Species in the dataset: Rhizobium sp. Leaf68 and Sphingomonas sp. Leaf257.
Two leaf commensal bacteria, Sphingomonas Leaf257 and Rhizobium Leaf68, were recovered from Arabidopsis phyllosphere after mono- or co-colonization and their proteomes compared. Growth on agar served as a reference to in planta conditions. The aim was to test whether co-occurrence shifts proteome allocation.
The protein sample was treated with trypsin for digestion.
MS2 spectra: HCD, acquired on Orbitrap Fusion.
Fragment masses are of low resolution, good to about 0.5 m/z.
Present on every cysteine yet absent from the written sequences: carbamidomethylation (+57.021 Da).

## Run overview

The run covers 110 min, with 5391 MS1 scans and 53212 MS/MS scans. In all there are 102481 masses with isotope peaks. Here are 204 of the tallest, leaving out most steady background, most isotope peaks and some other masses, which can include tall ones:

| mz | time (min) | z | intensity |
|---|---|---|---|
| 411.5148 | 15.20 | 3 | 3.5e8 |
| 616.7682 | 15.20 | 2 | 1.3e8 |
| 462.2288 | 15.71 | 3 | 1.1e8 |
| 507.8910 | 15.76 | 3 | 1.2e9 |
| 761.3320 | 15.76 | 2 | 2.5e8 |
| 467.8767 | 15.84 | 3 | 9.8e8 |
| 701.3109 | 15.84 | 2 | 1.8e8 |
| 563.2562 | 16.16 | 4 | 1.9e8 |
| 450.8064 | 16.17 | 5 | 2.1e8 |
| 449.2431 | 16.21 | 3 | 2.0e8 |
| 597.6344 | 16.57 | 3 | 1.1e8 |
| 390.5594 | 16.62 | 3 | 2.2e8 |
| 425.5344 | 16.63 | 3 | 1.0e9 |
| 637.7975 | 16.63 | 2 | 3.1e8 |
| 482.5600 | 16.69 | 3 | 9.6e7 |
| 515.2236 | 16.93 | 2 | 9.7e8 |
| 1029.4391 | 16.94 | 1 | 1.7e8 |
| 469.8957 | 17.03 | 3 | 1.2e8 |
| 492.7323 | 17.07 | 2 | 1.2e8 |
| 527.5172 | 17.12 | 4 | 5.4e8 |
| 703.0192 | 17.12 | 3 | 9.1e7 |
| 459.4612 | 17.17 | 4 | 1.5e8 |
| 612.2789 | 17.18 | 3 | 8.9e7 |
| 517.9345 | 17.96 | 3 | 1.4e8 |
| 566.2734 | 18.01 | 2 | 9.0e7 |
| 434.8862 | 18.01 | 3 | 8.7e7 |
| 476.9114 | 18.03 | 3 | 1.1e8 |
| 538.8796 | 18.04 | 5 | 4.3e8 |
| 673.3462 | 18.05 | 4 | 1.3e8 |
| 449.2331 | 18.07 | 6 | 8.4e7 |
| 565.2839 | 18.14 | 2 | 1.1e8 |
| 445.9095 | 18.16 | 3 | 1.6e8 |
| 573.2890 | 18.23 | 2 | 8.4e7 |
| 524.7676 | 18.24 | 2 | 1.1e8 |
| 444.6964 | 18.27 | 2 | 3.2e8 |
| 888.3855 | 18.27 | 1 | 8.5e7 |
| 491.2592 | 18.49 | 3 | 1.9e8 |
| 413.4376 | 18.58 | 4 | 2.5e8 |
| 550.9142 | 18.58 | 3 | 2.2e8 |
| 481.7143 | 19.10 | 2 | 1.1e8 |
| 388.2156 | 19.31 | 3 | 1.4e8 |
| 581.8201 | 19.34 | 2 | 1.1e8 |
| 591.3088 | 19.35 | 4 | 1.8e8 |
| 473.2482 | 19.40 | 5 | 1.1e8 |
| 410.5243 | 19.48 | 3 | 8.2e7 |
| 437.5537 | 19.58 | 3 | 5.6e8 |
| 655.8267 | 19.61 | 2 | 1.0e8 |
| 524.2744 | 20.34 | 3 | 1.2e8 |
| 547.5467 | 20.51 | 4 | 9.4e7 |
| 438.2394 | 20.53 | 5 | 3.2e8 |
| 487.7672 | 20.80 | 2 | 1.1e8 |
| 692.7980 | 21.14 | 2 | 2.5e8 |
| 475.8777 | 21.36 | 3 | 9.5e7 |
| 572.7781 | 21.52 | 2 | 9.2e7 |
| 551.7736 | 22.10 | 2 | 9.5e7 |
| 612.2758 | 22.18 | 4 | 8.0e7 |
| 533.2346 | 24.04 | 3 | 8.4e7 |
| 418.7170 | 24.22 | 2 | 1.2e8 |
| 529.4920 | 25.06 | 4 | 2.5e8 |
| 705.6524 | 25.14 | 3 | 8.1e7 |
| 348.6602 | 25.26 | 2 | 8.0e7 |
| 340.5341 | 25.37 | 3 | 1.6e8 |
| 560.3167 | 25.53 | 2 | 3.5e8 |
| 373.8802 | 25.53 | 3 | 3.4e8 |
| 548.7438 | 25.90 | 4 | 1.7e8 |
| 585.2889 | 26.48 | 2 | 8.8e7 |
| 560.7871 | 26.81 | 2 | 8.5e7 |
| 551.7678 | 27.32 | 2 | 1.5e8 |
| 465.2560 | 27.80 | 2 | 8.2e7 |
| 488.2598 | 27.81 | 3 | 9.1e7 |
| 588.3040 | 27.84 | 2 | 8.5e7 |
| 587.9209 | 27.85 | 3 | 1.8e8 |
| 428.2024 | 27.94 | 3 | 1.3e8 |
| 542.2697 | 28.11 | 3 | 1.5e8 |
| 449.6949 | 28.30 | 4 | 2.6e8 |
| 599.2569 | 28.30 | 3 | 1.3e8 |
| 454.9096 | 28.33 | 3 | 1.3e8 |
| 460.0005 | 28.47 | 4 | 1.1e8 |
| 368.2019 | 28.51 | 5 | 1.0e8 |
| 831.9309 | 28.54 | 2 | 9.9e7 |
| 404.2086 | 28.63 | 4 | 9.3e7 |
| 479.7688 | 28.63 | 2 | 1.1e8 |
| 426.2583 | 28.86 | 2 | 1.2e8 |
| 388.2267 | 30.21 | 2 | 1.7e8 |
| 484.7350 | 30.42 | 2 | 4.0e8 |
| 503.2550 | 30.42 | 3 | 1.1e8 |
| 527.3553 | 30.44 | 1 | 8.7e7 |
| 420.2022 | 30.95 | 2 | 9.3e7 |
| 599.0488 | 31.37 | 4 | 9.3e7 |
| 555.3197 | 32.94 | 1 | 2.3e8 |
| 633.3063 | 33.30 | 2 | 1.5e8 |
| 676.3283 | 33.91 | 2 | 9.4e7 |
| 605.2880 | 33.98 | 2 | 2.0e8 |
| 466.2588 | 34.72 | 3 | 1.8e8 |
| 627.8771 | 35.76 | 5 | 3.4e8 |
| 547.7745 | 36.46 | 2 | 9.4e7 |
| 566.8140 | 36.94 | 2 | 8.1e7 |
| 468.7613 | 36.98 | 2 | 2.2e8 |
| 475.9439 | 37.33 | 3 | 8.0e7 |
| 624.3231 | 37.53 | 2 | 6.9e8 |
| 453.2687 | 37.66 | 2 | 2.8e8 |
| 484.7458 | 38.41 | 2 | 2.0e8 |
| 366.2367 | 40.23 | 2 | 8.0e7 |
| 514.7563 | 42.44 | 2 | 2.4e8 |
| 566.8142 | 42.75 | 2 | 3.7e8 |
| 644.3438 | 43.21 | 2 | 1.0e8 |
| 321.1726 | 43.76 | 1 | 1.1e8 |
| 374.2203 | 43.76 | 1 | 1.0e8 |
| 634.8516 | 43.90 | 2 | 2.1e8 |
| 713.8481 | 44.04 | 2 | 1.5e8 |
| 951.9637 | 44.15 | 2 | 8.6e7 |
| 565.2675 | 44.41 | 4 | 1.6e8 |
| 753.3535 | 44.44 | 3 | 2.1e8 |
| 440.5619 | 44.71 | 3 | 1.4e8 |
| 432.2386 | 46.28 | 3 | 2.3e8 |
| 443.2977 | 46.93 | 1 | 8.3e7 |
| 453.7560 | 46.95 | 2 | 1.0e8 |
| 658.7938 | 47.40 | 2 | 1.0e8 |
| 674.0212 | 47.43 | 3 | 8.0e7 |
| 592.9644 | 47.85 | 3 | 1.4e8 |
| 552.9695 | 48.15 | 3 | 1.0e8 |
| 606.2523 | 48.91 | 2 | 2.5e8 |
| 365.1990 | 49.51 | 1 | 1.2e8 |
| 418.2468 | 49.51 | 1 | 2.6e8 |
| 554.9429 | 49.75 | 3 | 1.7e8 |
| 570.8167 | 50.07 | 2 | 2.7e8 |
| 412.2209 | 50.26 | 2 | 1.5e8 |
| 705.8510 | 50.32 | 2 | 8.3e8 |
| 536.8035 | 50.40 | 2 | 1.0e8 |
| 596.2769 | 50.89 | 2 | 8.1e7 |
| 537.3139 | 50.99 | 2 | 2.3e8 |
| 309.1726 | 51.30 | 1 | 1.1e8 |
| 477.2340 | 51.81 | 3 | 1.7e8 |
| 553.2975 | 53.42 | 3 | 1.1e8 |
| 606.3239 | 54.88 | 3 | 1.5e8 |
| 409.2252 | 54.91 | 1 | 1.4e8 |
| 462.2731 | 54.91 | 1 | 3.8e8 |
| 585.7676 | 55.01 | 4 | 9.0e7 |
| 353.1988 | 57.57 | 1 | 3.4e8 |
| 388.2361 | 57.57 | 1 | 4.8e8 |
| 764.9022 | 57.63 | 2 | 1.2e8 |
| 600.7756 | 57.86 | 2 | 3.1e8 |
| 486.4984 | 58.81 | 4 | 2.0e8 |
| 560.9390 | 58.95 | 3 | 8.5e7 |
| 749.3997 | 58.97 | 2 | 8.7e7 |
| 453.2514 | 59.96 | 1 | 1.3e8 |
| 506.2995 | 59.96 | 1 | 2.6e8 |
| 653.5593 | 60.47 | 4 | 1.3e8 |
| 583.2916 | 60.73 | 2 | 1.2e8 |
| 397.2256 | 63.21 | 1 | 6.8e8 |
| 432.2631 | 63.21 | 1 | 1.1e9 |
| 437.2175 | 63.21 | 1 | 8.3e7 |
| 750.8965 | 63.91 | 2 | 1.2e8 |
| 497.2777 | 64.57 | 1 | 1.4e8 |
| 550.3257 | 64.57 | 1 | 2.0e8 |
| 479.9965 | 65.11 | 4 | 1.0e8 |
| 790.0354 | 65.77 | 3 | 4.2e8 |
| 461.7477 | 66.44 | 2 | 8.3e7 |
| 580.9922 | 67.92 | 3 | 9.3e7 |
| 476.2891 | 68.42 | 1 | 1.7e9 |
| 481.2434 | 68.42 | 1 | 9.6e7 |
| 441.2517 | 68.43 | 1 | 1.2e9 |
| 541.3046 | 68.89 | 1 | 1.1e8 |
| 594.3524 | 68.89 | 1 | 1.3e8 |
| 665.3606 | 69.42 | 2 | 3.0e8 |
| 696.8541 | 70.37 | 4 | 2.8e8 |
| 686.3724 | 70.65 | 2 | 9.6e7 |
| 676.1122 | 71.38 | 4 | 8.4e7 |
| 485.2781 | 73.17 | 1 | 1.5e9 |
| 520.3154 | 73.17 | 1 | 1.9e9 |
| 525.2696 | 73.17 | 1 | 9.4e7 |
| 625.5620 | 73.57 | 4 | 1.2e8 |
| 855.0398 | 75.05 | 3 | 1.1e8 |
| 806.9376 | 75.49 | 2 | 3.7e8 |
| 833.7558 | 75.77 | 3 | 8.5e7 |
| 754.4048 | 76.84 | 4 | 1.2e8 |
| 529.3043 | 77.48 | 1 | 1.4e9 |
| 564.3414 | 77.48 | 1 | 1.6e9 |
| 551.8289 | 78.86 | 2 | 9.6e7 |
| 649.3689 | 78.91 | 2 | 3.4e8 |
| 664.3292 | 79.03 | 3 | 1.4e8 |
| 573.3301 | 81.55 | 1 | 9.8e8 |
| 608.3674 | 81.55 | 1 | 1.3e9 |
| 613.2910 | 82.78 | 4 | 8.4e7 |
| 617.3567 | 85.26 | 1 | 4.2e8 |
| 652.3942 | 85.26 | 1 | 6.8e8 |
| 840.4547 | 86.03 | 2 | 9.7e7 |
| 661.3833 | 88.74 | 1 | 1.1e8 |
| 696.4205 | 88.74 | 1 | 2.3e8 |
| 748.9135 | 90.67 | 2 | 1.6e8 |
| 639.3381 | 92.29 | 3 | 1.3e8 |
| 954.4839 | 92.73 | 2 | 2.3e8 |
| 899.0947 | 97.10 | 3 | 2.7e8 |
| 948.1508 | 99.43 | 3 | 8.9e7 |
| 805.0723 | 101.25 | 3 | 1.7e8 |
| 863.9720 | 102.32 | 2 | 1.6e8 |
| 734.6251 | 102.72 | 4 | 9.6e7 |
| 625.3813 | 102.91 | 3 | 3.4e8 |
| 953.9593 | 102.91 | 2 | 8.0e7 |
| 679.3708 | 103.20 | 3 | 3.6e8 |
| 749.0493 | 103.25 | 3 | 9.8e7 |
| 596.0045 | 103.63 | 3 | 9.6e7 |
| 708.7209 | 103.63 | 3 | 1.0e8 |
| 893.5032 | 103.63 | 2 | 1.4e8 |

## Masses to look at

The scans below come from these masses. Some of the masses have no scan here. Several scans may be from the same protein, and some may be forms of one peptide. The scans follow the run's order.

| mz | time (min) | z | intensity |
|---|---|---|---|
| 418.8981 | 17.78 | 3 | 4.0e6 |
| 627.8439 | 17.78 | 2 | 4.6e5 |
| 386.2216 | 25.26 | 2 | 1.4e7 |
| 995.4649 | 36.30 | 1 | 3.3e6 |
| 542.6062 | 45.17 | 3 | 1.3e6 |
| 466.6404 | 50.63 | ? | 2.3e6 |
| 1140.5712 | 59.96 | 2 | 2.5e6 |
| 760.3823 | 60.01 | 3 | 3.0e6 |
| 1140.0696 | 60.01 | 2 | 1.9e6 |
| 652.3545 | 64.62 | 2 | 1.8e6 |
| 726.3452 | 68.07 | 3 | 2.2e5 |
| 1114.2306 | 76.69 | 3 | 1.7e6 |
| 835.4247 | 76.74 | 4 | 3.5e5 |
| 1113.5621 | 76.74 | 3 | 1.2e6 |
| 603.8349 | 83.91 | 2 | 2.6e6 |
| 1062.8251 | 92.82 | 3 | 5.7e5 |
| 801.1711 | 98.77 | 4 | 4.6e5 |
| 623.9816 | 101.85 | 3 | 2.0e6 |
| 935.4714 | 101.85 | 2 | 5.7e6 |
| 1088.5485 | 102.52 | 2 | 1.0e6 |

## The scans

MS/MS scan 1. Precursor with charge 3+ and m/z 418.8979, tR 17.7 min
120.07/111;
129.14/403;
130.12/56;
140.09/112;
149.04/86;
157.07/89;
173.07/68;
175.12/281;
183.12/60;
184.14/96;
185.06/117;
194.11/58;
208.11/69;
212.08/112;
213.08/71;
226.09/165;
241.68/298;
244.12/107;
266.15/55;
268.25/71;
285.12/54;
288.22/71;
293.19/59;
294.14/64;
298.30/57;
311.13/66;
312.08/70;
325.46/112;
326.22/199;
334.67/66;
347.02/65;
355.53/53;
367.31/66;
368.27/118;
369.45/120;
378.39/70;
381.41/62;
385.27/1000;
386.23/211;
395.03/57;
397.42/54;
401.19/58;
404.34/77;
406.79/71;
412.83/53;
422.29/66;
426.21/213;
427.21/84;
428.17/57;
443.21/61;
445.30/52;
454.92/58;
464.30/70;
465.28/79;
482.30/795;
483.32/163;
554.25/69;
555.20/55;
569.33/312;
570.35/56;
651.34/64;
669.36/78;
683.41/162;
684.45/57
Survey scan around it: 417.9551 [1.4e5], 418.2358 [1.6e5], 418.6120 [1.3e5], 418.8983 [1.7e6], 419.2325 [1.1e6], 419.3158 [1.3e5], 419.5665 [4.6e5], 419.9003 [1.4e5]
Fragment ions:
157.07  y(1)-H2O
175.12  y(1)
212.08  b(2)-H2O
241.68  y(4)++
288.22  y(2)
311.13  b(3)-H2O
368.27  y(3)-NH3
385.27  y(3)
386.23  y(3) isotope
426.21  b(4)-H2O
465.28  y(4)-NH3
482.30  y(4)
483.32  y(4) isotope
569.33  y(5)
570.35  y(5) isotope
683.41  y(6)
684.45  y(6) isotope
Rank 1: QTVDKNSPPIR (secure)

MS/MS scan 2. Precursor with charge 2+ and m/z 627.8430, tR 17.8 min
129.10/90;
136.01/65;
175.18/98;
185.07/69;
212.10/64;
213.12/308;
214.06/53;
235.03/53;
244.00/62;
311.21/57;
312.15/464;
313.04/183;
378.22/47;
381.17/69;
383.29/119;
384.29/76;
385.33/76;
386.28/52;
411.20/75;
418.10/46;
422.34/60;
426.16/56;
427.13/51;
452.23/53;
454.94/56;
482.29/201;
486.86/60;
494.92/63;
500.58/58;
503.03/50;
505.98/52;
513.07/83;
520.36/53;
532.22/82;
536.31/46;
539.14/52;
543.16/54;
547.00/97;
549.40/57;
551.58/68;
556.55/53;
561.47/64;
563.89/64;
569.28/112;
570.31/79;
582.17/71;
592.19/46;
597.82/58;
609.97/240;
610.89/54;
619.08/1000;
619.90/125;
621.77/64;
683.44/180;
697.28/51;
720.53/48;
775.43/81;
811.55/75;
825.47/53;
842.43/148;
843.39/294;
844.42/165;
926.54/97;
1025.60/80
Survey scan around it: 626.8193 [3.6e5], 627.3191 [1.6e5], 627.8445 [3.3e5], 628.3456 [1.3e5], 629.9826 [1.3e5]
Same neutral mass as scan 1, in a different charge state and at about the same time. Recurring here: scan 1's y(1), y(3), y(4), y(5) and y(6).
Fragment ions:
175.18  y(1)
212.10  b(2)-H2O
213.12  b(2)-NH3
311.21  b(3)-H2O
312.15  b(3)-NH3
385.33  y(3)
426.16  b(4)-H2O
482.29  y(4)
563.89  y(10)++
569.28  y(5)
619.08  precursor-H2O++
683.44  y(6)
811.55  y(7)
842.43  a(8)
926.54  y(8)
1025.60  y(9)
Rank 1: QTVDKNSPPIR (secure)

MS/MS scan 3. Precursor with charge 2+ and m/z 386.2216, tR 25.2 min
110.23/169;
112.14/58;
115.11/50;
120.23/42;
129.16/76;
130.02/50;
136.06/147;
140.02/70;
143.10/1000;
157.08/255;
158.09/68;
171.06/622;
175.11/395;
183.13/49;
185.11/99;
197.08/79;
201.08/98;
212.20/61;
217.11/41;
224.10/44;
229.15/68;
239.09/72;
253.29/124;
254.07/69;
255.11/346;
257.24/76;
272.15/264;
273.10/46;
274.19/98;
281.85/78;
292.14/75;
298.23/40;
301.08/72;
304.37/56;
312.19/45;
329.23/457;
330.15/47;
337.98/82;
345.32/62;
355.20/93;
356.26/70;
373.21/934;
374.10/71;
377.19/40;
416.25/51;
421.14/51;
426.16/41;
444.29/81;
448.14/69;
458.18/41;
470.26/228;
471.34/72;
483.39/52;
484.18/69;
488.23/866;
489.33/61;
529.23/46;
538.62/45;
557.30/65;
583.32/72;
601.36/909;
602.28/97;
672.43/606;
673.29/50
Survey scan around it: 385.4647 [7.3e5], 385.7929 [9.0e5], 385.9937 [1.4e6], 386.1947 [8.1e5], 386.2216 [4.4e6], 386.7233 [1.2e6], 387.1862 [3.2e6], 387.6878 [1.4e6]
Fragment ions:
143.10  a(2)
157.08  y(1)-H2O
171.06  b(2)
175.11  y(1)
255.11  y(2)-NH3
272.15  y(2)
355.20  y(3)-H2O
373.21  y(3)
374.10  y(3) isotope
470.26  y(4)-H2O
471.34  y(4)-H2O isotope
488.23  y(4)
489.33  y(4) isotope
583.32  y(5)-H2O
601.36  y(5)
602.28  y(5) isotope
672.43  y(6)
673.29  y(6) isotope
Rank 1: VAIDTPR (secure)

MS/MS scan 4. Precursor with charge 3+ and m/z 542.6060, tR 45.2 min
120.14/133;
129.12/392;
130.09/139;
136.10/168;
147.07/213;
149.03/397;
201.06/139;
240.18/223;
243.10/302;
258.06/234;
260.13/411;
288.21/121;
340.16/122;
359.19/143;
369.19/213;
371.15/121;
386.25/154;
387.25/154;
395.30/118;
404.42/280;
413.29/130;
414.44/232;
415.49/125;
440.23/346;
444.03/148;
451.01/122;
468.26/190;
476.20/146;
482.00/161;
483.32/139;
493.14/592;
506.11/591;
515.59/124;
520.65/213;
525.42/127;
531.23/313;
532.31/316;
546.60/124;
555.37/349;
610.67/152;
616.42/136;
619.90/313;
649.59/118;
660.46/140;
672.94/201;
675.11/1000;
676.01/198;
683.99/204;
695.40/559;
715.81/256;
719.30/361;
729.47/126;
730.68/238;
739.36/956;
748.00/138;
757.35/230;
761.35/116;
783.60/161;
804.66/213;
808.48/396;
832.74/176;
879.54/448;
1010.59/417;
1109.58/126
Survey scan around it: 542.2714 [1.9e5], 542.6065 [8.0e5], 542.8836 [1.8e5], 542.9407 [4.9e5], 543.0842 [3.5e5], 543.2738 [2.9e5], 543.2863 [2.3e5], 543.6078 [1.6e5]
Fragment ions:
129.12  y(1)-H2O
136.10  imm Y
147.07  y(1)
243.10  b(2)-NH3
260.13  b(2)
371.15  b(3)-NH3
386.25  y(3)-H2O
387.25  y(3)-NH3
440.23  y(7)++
506.11  y(8)++
532.31  y(4)
555.37  y(9)++
616.42  b(5)
619.90  y(10)++
683.99  y(11)++
695.40  y(5)
748.00  y(12)++
808.48  y(6)
879.54  y(7)
1010.59  y(8)
1109.58  y(9)
Rank 1: MQQEVMALYKQEK (secure)

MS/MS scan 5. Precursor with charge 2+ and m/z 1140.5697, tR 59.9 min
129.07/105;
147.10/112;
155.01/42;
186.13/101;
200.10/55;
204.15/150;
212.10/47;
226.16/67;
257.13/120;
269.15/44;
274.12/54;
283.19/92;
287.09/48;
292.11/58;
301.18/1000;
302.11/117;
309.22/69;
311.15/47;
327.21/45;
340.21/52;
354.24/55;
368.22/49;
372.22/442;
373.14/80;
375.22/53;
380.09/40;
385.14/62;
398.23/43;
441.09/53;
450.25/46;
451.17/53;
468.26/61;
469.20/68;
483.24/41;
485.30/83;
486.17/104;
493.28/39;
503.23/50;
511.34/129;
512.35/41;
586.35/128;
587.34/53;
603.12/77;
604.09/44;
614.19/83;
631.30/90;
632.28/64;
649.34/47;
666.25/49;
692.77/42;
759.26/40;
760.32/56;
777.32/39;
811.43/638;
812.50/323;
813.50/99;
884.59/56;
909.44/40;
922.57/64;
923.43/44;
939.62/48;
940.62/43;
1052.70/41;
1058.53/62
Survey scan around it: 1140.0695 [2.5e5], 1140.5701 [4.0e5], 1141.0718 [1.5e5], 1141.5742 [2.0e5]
Fragment ions:
129.07  b(2)
147.10  y(1)
186.13  y(2)-H2O
200.10  b(3)
204.15  y(2)
257.13  b(4)
283.19  y(3)-H2O
301.18  y(3)
354.24  y(4)-H2O
368.22  b(5)-NH3
372.22  y(4)
373.14  y(4) isotope
385.14  b(5)
469.20  b(6)-NH3
485.30  y(5)
486.17  b(6)
586.35  y(6)
587.34  y(6) isotope
631.30  b(7)-H2O
649.34  b(7)
759.26  b(8)-H2O
760.32  b(8)-NH3
777.32  b(8)
811.43  y(8)
812.50  y(8) isotope
922.57  y(9)-NH3
923.43  y(9)-NH3 isotope
939.62  y(9)
1052.70  y(10)
Rank 1: AGAGQTYQADYTLQPQTLAPGK selected as M+1 (secure)

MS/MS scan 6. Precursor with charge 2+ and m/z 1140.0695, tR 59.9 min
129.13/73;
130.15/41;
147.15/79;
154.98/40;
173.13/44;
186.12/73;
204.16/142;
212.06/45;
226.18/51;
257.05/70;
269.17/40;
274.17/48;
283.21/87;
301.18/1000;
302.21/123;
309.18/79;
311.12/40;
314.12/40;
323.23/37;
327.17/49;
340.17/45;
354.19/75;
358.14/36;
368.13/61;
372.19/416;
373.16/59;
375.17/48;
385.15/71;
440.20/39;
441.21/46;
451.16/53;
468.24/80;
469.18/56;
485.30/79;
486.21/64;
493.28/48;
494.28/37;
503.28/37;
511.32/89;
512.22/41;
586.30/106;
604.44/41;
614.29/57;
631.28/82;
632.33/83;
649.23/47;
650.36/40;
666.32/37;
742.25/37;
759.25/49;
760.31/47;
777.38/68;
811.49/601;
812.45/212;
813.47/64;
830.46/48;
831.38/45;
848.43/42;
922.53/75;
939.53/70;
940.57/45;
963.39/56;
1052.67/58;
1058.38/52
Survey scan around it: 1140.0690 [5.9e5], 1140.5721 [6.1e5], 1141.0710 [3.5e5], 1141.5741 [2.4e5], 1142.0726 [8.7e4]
Fragment ions:
147.15  y(1)
186.12  y(2)-H2O
204.16  y(2)
257.05  b(4)
283.21  y(3)-H2O
301.18  y(3)
354.19  y(4)-H2O
368.13  b(5)-NH3
372.19  y(4)
373.16  y(4) isotope
385.15  b(5)
485.30  y(5)
586.30  y(6)
631.28  b(7)-H2O
632.33  b(7)-NH3
649.23  b(7)
759.25  b(8)-H2O
777.38  b(8)
811.49  y(8)
812.45  y(8) isotope
830.46  b(9)-H2O
848.43  b(9)
922.53  y(9)-NH3
939.53  y(9)
940.57  y(9) isotope
963.39  b(10)
1052.67  y(10)
Rank 1: AGAGQTYQADYTLQPQTLAPGK (secure)

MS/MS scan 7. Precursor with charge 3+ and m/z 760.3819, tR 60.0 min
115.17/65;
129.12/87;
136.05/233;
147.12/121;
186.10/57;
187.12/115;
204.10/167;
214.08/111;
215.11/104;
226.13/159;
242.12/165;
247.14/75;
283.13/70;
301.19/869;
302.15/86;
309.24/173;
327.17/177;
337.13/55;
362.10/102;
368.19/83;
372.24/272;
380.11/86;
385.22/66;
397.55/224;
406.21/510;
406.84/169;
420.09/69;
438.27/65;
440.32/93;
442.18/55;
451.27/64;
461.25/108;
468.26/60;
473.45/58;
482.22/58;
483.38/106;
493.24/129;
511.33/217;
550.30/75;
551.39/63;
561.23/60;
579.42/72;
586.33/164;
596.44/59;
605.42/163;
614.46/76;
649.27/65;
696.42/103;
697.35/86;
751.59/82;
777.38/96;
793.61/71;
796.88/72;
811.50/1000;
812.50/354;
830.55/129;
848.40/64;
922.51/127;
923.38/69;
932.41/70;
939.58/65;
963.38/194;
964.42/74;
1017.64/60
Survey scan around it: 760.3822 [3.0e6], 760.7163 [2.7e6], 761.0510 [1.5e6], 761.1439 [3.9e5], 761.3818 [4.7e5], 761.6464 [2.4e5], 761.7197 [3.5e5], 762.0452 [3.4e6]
The same neutral mass as scan 6, in a different charge state and at about the same time. The peaks in common include that scan's b(10), y(1), y(2), y(3), y(4), y(6), y(8) and y(9).
Fragment ions:
129.12  b(2) or y(1)-H2O
136.05  imm Y
147.12  y(1)
186.10  y(2)-H2O
204.10  y(2)
283.13  y(3)-H2O
301.19  y(3)
368.19  b(5)-NH3
372.24  y(4)
385.22  b(5)
406.21  y(8)++
586.33  y(6)
605.42  b(12)-H2O++
614.46  b(12)++
649.27  b(7)
696.42  y(7)-H2O
777.38  b(8)
811.50  y(8)
812.50  y(8) isotope
848.40  b(9)
922.51  y(9)-NH3
923.38  y(9)-NH3 isotope
939.58  y(9)
963.38  b(10)
964.42  b(10) isotope
Rank 1: AGAGQTYQADYTLQPQTLAPGK (secure)

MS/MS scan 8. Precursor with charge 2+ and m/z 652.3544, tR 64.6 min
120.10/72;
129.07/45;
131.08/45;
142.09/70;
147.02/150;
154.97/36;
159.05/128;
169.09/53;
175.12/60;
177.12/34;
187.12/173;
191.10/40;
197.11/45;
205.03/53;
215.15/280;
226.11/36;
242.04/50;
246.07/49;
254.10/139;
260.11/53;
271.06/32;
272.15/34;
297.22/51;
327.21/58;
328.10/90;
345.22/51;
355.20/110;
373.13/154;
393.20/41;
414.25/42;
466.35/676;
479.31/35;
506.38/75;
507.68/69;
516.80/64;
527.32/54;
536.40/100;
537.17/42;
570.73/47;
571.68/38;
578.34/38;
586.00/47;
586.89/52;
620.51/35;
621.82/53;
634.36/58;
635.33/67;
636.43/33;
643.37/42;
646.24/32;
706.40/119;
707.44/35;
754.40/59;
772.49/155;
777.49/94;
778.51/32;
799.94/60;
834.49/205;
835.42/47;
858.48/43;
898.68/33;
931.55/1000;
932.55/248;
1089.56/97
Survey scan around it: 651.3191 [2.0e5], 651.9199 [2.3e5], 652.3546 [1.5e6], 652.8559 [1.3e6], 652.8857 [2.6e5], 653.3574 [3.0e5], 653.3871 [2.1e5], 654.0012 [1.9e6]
Fragment ions:
120.10  imm F
175.12  y(1)
187.12  a(2)
197.11  b(2)-H2O
215.15  b(2)
246.07  y(2)
254.10  b(3)-H2O
272.15  b(3)
345.22  a(4)
355.20  b(4)-H2O
373.13  b(4)
393.20  y(3)
466.35  y(9)++
506.38  y(4)
516.80  y(10)++
527.32  b(6)
536.40  y(11)-H2O++
635.33  y(5)
636.43  y(5) isotope
643.37  precursor-H2O++
706.40  y(6)
707.44  y(6) isotope
777.49  y(7)
778.51  y(7) isotope
834.49  y(8)
835.42  y(8) isotope
931.55  y(9)
932.55  y(9) isotope
1089.56  y(11)
Rank 1: LTGTPGAAELFAR (secure)

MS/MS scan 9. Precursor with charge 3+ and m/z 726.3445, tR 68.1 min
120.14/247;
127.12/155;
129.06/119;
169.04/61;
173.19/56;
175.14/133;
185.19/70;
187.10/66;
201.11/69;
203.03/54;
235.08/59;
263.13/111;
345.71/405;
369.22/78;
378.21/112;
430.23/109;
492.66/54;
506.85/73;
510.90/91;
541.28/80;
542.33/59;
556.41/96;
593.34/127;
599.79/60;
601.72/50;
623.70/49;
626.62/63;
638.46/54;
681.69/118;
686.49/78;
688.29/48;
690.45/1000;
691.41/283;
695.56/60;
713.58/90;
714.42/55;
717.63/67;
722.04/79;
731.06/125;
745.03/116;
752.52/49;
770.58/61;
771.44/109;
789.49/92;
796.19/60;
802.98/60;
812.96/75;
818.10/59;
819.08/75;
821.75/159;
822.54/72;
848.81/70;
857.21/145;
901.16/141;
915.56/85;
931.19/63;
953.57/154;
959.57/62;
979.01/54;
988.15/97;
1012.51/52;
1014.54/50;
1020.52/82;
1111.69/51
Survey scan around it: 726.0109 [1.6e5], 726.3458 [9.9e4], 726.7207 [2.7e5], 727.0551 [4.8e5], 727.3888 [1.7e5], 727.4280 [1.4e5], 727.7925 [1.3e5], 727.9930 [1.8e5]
Fragment ions: nothing assigned
Rank 1: unassigned

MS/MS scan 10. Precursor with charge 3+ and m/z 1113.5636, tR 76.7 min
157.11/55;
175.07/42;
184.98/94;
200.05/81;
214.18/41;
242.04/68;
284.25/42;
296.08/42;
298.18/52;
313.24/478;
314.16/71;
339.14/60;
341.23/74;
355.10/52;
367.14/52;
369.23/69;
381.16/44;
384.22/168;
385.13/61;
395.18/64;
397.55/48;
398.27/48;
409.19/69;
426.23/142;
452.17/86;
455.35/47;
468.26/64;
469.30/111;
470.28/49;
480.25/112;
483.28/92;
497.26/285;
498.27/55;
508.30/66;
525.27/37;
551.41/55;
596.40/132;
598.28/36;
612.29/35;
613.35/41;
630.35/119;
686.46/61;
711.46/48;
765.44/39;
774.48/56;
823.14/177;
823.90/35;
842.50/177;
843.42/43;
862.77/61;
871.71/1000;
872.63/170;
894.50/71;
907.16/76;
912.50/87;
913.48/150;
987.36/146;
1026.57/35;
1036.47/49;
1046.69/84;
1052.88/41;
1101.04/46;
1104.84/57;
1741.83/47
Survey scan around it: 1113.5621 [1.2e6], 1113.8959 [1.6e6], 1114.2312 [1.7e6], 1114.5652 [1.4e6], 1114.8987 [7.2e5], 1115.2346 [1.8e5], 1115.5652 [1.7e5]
Fragment ions:
175.07  y(1)
184.98  b(2)
296.08  b(3)-NH3
313.24  b(3)
398.27  a(4)
409.19  b(4)-NH3
426.23  b(4)
469.30  a(5)
480.25  b(5)-NH3
497.26  b(5)
498.27  b(5) isotope
596.40  b(6)
612.29  y(6)-H2O
613.35  y(6)-NH3
630.35  y(6)
711.46  b(7)
774.48  y(15)++
823.14  y(16)++
842.50  y(8)
843.42  y(8) isotope
871.71  y(17)++
894.50  b(10)-H2O
907.16  y(18)++
912.50  b(10)
913.48  y(9)
987.36  y(19)++
1026.57  y(10)
1036.47  y(20)++
1101.04  y(21)++
1741.83  y(17)
Rank 1: LAQLAVDGGSPEEVCAPPPVSHTIAPDAALAER (secure)

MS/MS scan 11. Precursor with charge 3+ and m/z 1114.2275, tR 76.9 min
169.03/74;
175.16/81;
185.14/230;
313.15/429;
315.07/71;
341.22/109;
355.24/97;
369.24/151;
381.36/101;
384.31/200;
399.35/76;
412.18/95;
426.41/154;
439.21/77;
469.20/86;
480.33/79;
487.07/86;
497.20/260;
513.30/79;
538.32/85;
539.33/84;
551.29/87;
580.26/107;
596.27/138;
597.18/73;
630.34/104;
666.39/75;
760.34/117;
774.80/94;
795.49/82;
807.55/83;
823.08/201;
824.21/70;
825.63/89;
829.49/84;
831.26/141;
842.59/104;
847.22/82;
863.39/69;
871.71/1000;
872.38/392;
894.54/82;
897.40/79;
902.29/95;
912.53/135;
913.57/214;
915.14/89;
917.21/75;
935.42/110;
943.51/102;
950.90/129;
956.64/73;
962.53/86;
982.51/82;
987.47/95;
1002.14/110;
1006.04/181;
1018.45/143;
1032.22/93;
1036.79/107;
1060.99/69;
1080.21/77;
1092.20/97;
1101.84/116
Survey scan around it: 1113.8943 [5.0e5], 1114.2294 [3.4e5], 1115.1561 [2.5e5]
Fragment ions:
175.16  y(1)
185.14  b(2)
313.15  b(3)
426.41  b(4)
480.33  b(5)-NH3
497.20  b(5)
596.27  b(6)
630.34  y(6)
823.08  y(16)++
825.63  b(9)
842.59  y(8)
871.71  y(17)++
894.54  b(10)-H2O
912.53  b(10)
913.57  y(9)
987.47  y(19)++
1036.79  y(20)++
Rank 1: LAQLAVDGGSPEEVCAPPPVSHTIAPDAALAER selected as M+2 (secure)

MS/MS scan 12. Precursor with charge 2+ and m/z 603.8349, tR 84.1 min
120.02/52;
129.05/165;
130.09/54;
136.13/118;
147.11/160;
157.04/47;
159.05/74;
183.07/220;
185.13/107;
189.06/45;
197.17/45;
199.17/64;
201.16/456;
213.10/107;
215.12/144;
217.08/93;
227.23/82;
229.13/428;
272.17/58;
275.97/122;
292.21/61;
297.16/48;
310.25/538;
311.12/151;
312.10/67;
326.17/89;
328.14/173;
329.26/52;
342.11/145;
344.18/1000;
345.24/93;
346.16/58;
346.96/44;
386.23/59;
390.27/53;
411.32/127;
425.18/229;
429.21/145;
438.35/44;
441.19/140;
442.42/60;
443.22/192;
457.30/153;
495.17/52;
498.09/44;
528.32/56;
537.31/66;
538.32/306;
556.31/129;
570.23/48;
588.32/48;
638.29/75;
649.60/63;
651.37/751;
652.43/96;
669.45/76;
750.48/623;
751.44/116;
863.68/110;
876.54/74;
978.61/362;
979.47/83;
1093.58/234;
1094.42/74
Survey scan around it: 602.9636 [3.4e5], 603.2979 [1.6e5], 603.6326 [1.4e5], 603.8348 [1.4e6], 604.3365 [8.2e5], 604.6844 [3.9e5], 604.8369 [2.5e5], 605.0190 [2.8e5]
Fragment ions:
129.05  y(1)-H2O
136.13  imm Y
147.11  y(1)
201.16  a(2)
229.13  b(2)
292.21  y(2)-H2O
310.25  y(2)
326.17  b(3)-H2O
344.18  b(3)
425.18  y(3)
429.21  a(4)
457.30  b(4)
528.32  a(5)
538.32  y(4)
556.31  b(5)
651.37  y(5)
652.43  y(5) isotope
669.45  b(6)
750.48  y(6)
751.44  y(6) isotope
863.68  y(7)
978.61  y(8)
979.47  y(8) isotope
1093.58  y(9)
1094.42  y(9) isotope
Rank 1: IDDLVLLDYK (secure)

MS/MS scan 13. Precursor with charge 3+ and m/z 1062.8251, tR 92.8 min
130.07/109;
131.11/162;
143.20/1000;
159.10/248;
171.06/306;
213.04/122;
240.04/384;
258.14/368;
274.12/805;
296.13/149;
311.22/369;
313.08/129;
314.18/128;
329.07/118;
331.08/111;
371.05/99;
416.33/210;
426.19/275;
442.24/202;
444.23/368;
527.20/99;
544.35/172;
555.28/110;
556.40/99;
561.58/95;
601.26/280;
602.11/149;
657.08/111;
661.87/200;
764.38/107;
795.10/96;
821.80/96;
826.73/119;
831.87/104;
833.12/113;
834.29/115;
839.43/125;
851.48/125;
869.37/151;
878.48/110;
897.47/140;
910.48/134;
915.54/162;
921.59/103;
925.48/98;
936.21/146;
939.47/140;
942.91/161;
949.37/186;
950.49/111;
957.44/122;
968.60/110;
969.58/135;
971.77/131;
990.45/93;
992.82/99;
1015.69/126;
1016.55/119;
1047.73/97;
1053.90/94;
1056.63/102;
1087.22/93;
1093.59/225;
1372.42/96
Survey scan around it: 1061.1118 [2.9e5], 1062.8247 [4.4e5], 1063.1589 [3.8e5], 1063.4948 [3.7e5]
Fragment ions:
130.07  y(1)-NH3
143.20  a(2)
159.10  imm W
171.06  b(2)
240.04  b(3)-H2O
258.14  b(3)
311.22  b(4)-H2O
426.19  b(5)-H2O
444.23  b(5)
544.35  y(4)
601.26  y(5)
661.87  y(12)++
764.38  y(6)
869.37  y(16)++
878.48  y(7)
897.47  y(17)++
925.48  b(9)-H2O
949.37  y(8)
950.49  y(8) isotope
990.45  b(19)++
1015.69  y(19)++
1047.73  b(20)++
1093.59  y(10)
1372.42  y(25)++
Rank 1: GISADPDTWTIHVGPMSVNN[+0.9840]GSANYGPNWK (favoured); alternatively GISADPDTWTIHVGPMSVN[+0.9840]NGSANYGPNWK (outside chance)

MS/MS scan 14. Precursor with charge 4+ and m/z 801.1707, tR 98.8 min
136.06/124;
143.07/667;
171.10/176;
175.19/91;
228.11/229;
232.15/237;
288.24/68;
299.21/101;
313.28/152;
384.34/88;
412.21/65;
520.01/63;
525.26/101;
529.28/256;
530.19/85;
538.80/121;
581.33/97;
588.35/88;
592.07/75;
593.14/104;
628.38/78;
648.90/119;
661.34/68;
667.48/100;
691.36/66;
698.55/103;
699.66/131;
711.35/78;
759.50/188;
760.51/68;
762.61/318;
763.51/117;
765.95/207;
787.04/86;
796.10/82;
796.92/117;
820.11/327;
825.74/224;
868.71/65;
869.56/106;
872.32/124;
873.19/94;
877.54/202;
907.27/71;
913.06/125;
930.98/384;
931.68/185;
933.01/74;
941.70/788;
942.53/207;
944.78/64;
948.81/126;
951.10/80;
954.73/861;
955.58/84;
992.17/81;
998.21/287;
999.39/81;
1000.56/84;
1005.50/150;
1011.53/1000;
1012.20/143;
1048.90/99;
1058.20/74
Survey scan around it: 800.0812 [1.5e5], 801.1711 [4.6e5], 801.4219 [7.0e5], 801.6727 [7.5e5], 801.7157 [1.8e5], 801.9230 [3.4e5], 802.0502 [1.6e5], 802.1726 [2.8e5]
Fragment ions:
143.07  a(2)
171.10  b(2)
175.19  y(1)
228.11  b(3)
232.15  y(2)
412.21  b(5)
628.38  y(17)+++
648.90  y(11)++
698.55  y(12)++
711.35  b(8)-NH3
762.61  y(13)++
796.92  precursor-H2O++++
820.11  y(14)++
825.74  y(23)+++
877.54  y(15)++
913.06  y(16)++
930.98  y(26)+++
941.70  y(17)++
954.73  y(27)+++
998.21  y(18)++
1011.53  y(29)+++
Rank 1: GIGLAGQMHGATLLGADDQVLRPGILWNDGR (secure)

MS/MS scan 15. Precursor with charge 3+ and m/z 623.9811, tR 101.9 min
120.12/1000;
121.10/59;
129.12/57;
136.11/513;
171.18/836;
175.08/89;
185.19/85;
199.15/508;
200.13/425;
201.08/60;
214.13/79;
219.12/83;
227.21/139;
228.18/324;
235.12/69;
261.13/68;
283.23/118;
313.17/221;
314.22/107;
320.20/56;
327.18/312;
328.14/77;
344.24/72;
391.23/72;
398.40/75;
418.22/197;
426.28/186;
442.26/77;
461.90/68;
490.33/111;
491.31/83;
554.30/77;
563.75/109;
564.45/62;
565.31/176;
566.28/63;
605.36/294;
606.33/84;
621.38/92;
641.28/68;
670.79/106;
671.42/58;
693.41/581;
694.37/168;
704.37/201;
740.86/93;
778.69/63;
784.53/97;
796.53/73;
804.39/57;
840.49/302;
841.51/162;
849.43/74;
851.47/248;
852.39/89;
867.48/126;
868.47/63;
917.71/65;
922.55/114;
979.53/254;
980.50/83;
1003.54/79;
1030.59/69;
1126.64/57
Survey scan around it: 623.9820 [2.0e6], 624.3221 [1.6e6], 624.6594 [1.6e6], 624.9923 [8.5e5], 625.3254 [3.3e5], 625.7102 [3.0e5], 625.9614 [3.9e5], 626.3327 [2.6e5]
Fragment ions:
120.12  imm F
136.11  imm Y
175.08  y(1)
199.15  a(2)
227.21  b(2)
283.23  y(4)++
344.24  y(2)-NH3
418.22  y(3)
565.31  y(4)
605.36  y(5)-NH3
606.33  y(5)-NH3 isotope
693.41  y(6)
694.37  y(6) isotope
796.53  b(9)
840.49  y(7)
841.51  y(7) isotope
849.43  b(10)-H2O
867.48  b(10)
868.47  b(10) isotope
1003.54  y(8)
1030.59  b(11)
Rank 1: LLSPAGAEGAYFAGFGWR (secure)

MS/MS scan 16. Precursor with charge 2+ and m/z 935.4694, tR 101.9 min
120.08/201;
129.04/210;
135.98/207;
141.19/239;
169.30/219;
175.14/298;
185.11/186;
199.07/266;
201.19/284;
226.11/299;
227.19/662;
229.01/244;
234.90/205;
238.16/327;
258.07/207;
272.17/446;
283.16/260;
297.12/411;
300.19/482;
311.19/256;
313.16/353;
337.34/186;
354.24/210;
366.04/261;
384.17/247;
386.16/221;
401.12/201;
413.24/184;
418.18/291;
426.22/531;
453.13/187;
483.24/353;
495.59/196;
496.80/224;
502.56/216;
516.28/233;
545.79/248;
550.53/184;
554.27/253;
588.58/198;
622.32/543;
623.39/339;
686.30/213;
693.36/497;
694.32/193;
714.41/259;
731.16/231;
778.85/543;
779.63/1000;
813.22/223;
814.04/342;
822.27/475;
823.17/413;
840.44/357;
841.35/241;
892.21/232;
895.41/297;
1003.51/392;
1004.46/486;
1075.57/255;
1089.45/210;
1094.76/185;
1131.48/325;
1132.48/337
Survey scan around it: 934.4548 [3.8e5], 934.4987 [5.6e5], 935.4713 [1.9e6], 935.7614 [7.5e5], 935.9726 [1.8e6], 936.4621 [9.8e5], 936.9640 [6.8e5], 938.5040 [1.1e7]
The same neutral mass as scan 15, at another charge and at about the same time. The peaks in common include that scan's b(2), y(1), y(3), y(6), y(7) and y(8).
Fragment ions:
120.08  imm F
135.98  imm Y
175.14  y(1)
227.19  b(2)
418.18  y(3)
622.32  y(5)
693.36  y(6)
694.32  y(6) isotope
778.85  y(15)++
840.44  y(7)
841.35  y(7) isotope
1003.51  y(8)
1131.48  y(10)
Rank 1: LLSPAGAEGAYFAGFGWR (secure)

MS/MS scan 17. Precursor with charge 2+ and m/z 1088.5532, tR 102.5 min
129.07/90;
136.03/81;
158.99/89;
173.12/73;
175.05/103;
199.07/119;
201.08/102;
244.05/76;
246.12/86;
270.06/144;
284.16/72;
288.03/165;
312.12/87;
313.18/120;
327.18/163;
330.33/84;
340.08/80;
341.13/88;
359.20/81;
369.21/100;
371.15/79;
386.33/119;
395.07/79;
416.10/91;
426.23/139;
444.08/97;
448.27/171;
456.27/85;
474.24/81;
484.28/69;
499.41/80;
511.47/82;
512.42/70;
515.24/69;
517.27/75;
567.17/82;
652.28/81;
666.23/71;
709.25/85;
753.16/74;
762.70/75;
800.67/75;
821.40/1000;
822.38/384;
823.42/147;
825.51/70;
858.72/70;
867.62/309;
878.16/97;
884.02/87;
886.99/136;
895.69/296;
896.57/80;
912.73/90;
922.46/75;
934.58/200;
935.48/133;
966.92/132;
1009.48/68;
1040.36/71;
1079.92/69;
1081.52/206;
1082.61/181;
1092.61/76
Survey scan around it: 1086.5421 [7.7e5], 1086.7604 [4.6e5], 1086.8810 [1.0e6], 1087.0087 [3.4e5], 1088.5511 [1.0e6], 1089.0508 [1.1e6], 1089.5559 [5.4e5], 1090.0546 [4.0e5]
Fragment ions:
136.03  imm Y
173.12  a(2)
175.05  y(1)
201.08  b(2)
270.06  b(3)-H2O
288.03  b(3)
359.20  a(4)
369.21  b(4)-H2O
416.10  a(5)
426.23  b(5)-H2O
444.08  b(5)
448.27  y(4)
821.40  y(7)
822.38  y(7) isotope
895.69  y(17)++
934.58  y(8)
935.48  y(8) isotope
1081.52  y(9)
Rank 1: AESVGPASGPEIFLPYLSGER (probable)

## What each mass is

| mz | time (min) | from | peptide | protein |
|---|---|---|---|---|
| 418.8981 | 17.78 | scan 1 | QTVDKNSPPIR | yidC |
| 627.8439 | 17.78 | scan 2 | QTVDKNSPPIR | yidC |
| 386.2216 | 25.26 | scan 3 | VAIDTPR | yidC |
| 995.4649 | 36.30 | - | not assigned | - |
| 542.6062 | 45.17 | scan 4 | MQQEVMALYKQEK | yidC |
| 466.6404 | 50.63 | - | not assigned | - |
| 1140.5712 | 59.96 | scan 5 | AGAGQTYQADYTLQPQTLAPGK selected as M+1 | yidC |
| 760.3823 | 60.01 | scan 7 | AGAGQTYQADYTLQPQTLAPGK | yidC |
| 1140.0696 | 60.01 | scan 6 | AGAGQTYQADYTLQPQTLAPGK | yidC |
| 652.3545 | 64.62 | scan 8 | LTGTPGAAELFAR | xylB |
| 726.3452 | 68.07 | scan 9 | not assigned | - |
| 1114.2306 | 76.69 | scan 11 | LAQLAVDGGSPEEVCAPPPVSHTIAPDAALAER selected as M+2 | xylB |
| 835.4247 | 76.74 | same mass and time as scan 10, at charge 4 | LAQLAVDGGSPEEVCAPPPVSHTIAPDAALAER | xylB |
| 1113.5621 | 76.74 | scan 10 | LAQLAVDGGSPEEVCAPPPVSHTIAPDAALAER | xylB |
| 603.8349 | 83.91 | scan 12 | IDDLVLLDYK | yidC |
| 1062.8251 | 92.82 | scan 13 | GISADPDTWTIHVGPMSVNN[+0.9840]GSANYGPNWK (site uncertain) | yidC |
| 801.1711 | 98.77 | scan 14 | GIGLAGQMHGATLLGADDQVLRPGILWNDGR | xylB |
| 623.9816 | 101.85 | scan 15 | LLSPAGAEGAYFAGFGWR | yidC |
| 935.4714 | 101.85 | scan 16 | LLSPAGAEGAYFAGFGWR | yidC |
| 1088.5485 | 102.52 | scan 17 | AESVGPASGPEIFLPYLSGER | xylB |

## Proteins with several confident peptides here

- Scans 1, 2, 3, 4, 5, 6, 7, 12, 13, 15 and 16: 7 peptides of Membrane protein insertase YidC (yidC, A0A147IMT6, Sphingomonas sanguinis). These scans cover residues 75-81, 93-131, 206-235, 276-297 and 407-419 of its 565 residues.
- Scans 8, 10, 11, 14 and 17: 4 peptides of Xylulose kinase (xylB, A0ABU5LPA1, Sphingomonas sanguinis). These scans cover residues 69-99, 303-336 and 430-462 of its 482 residues.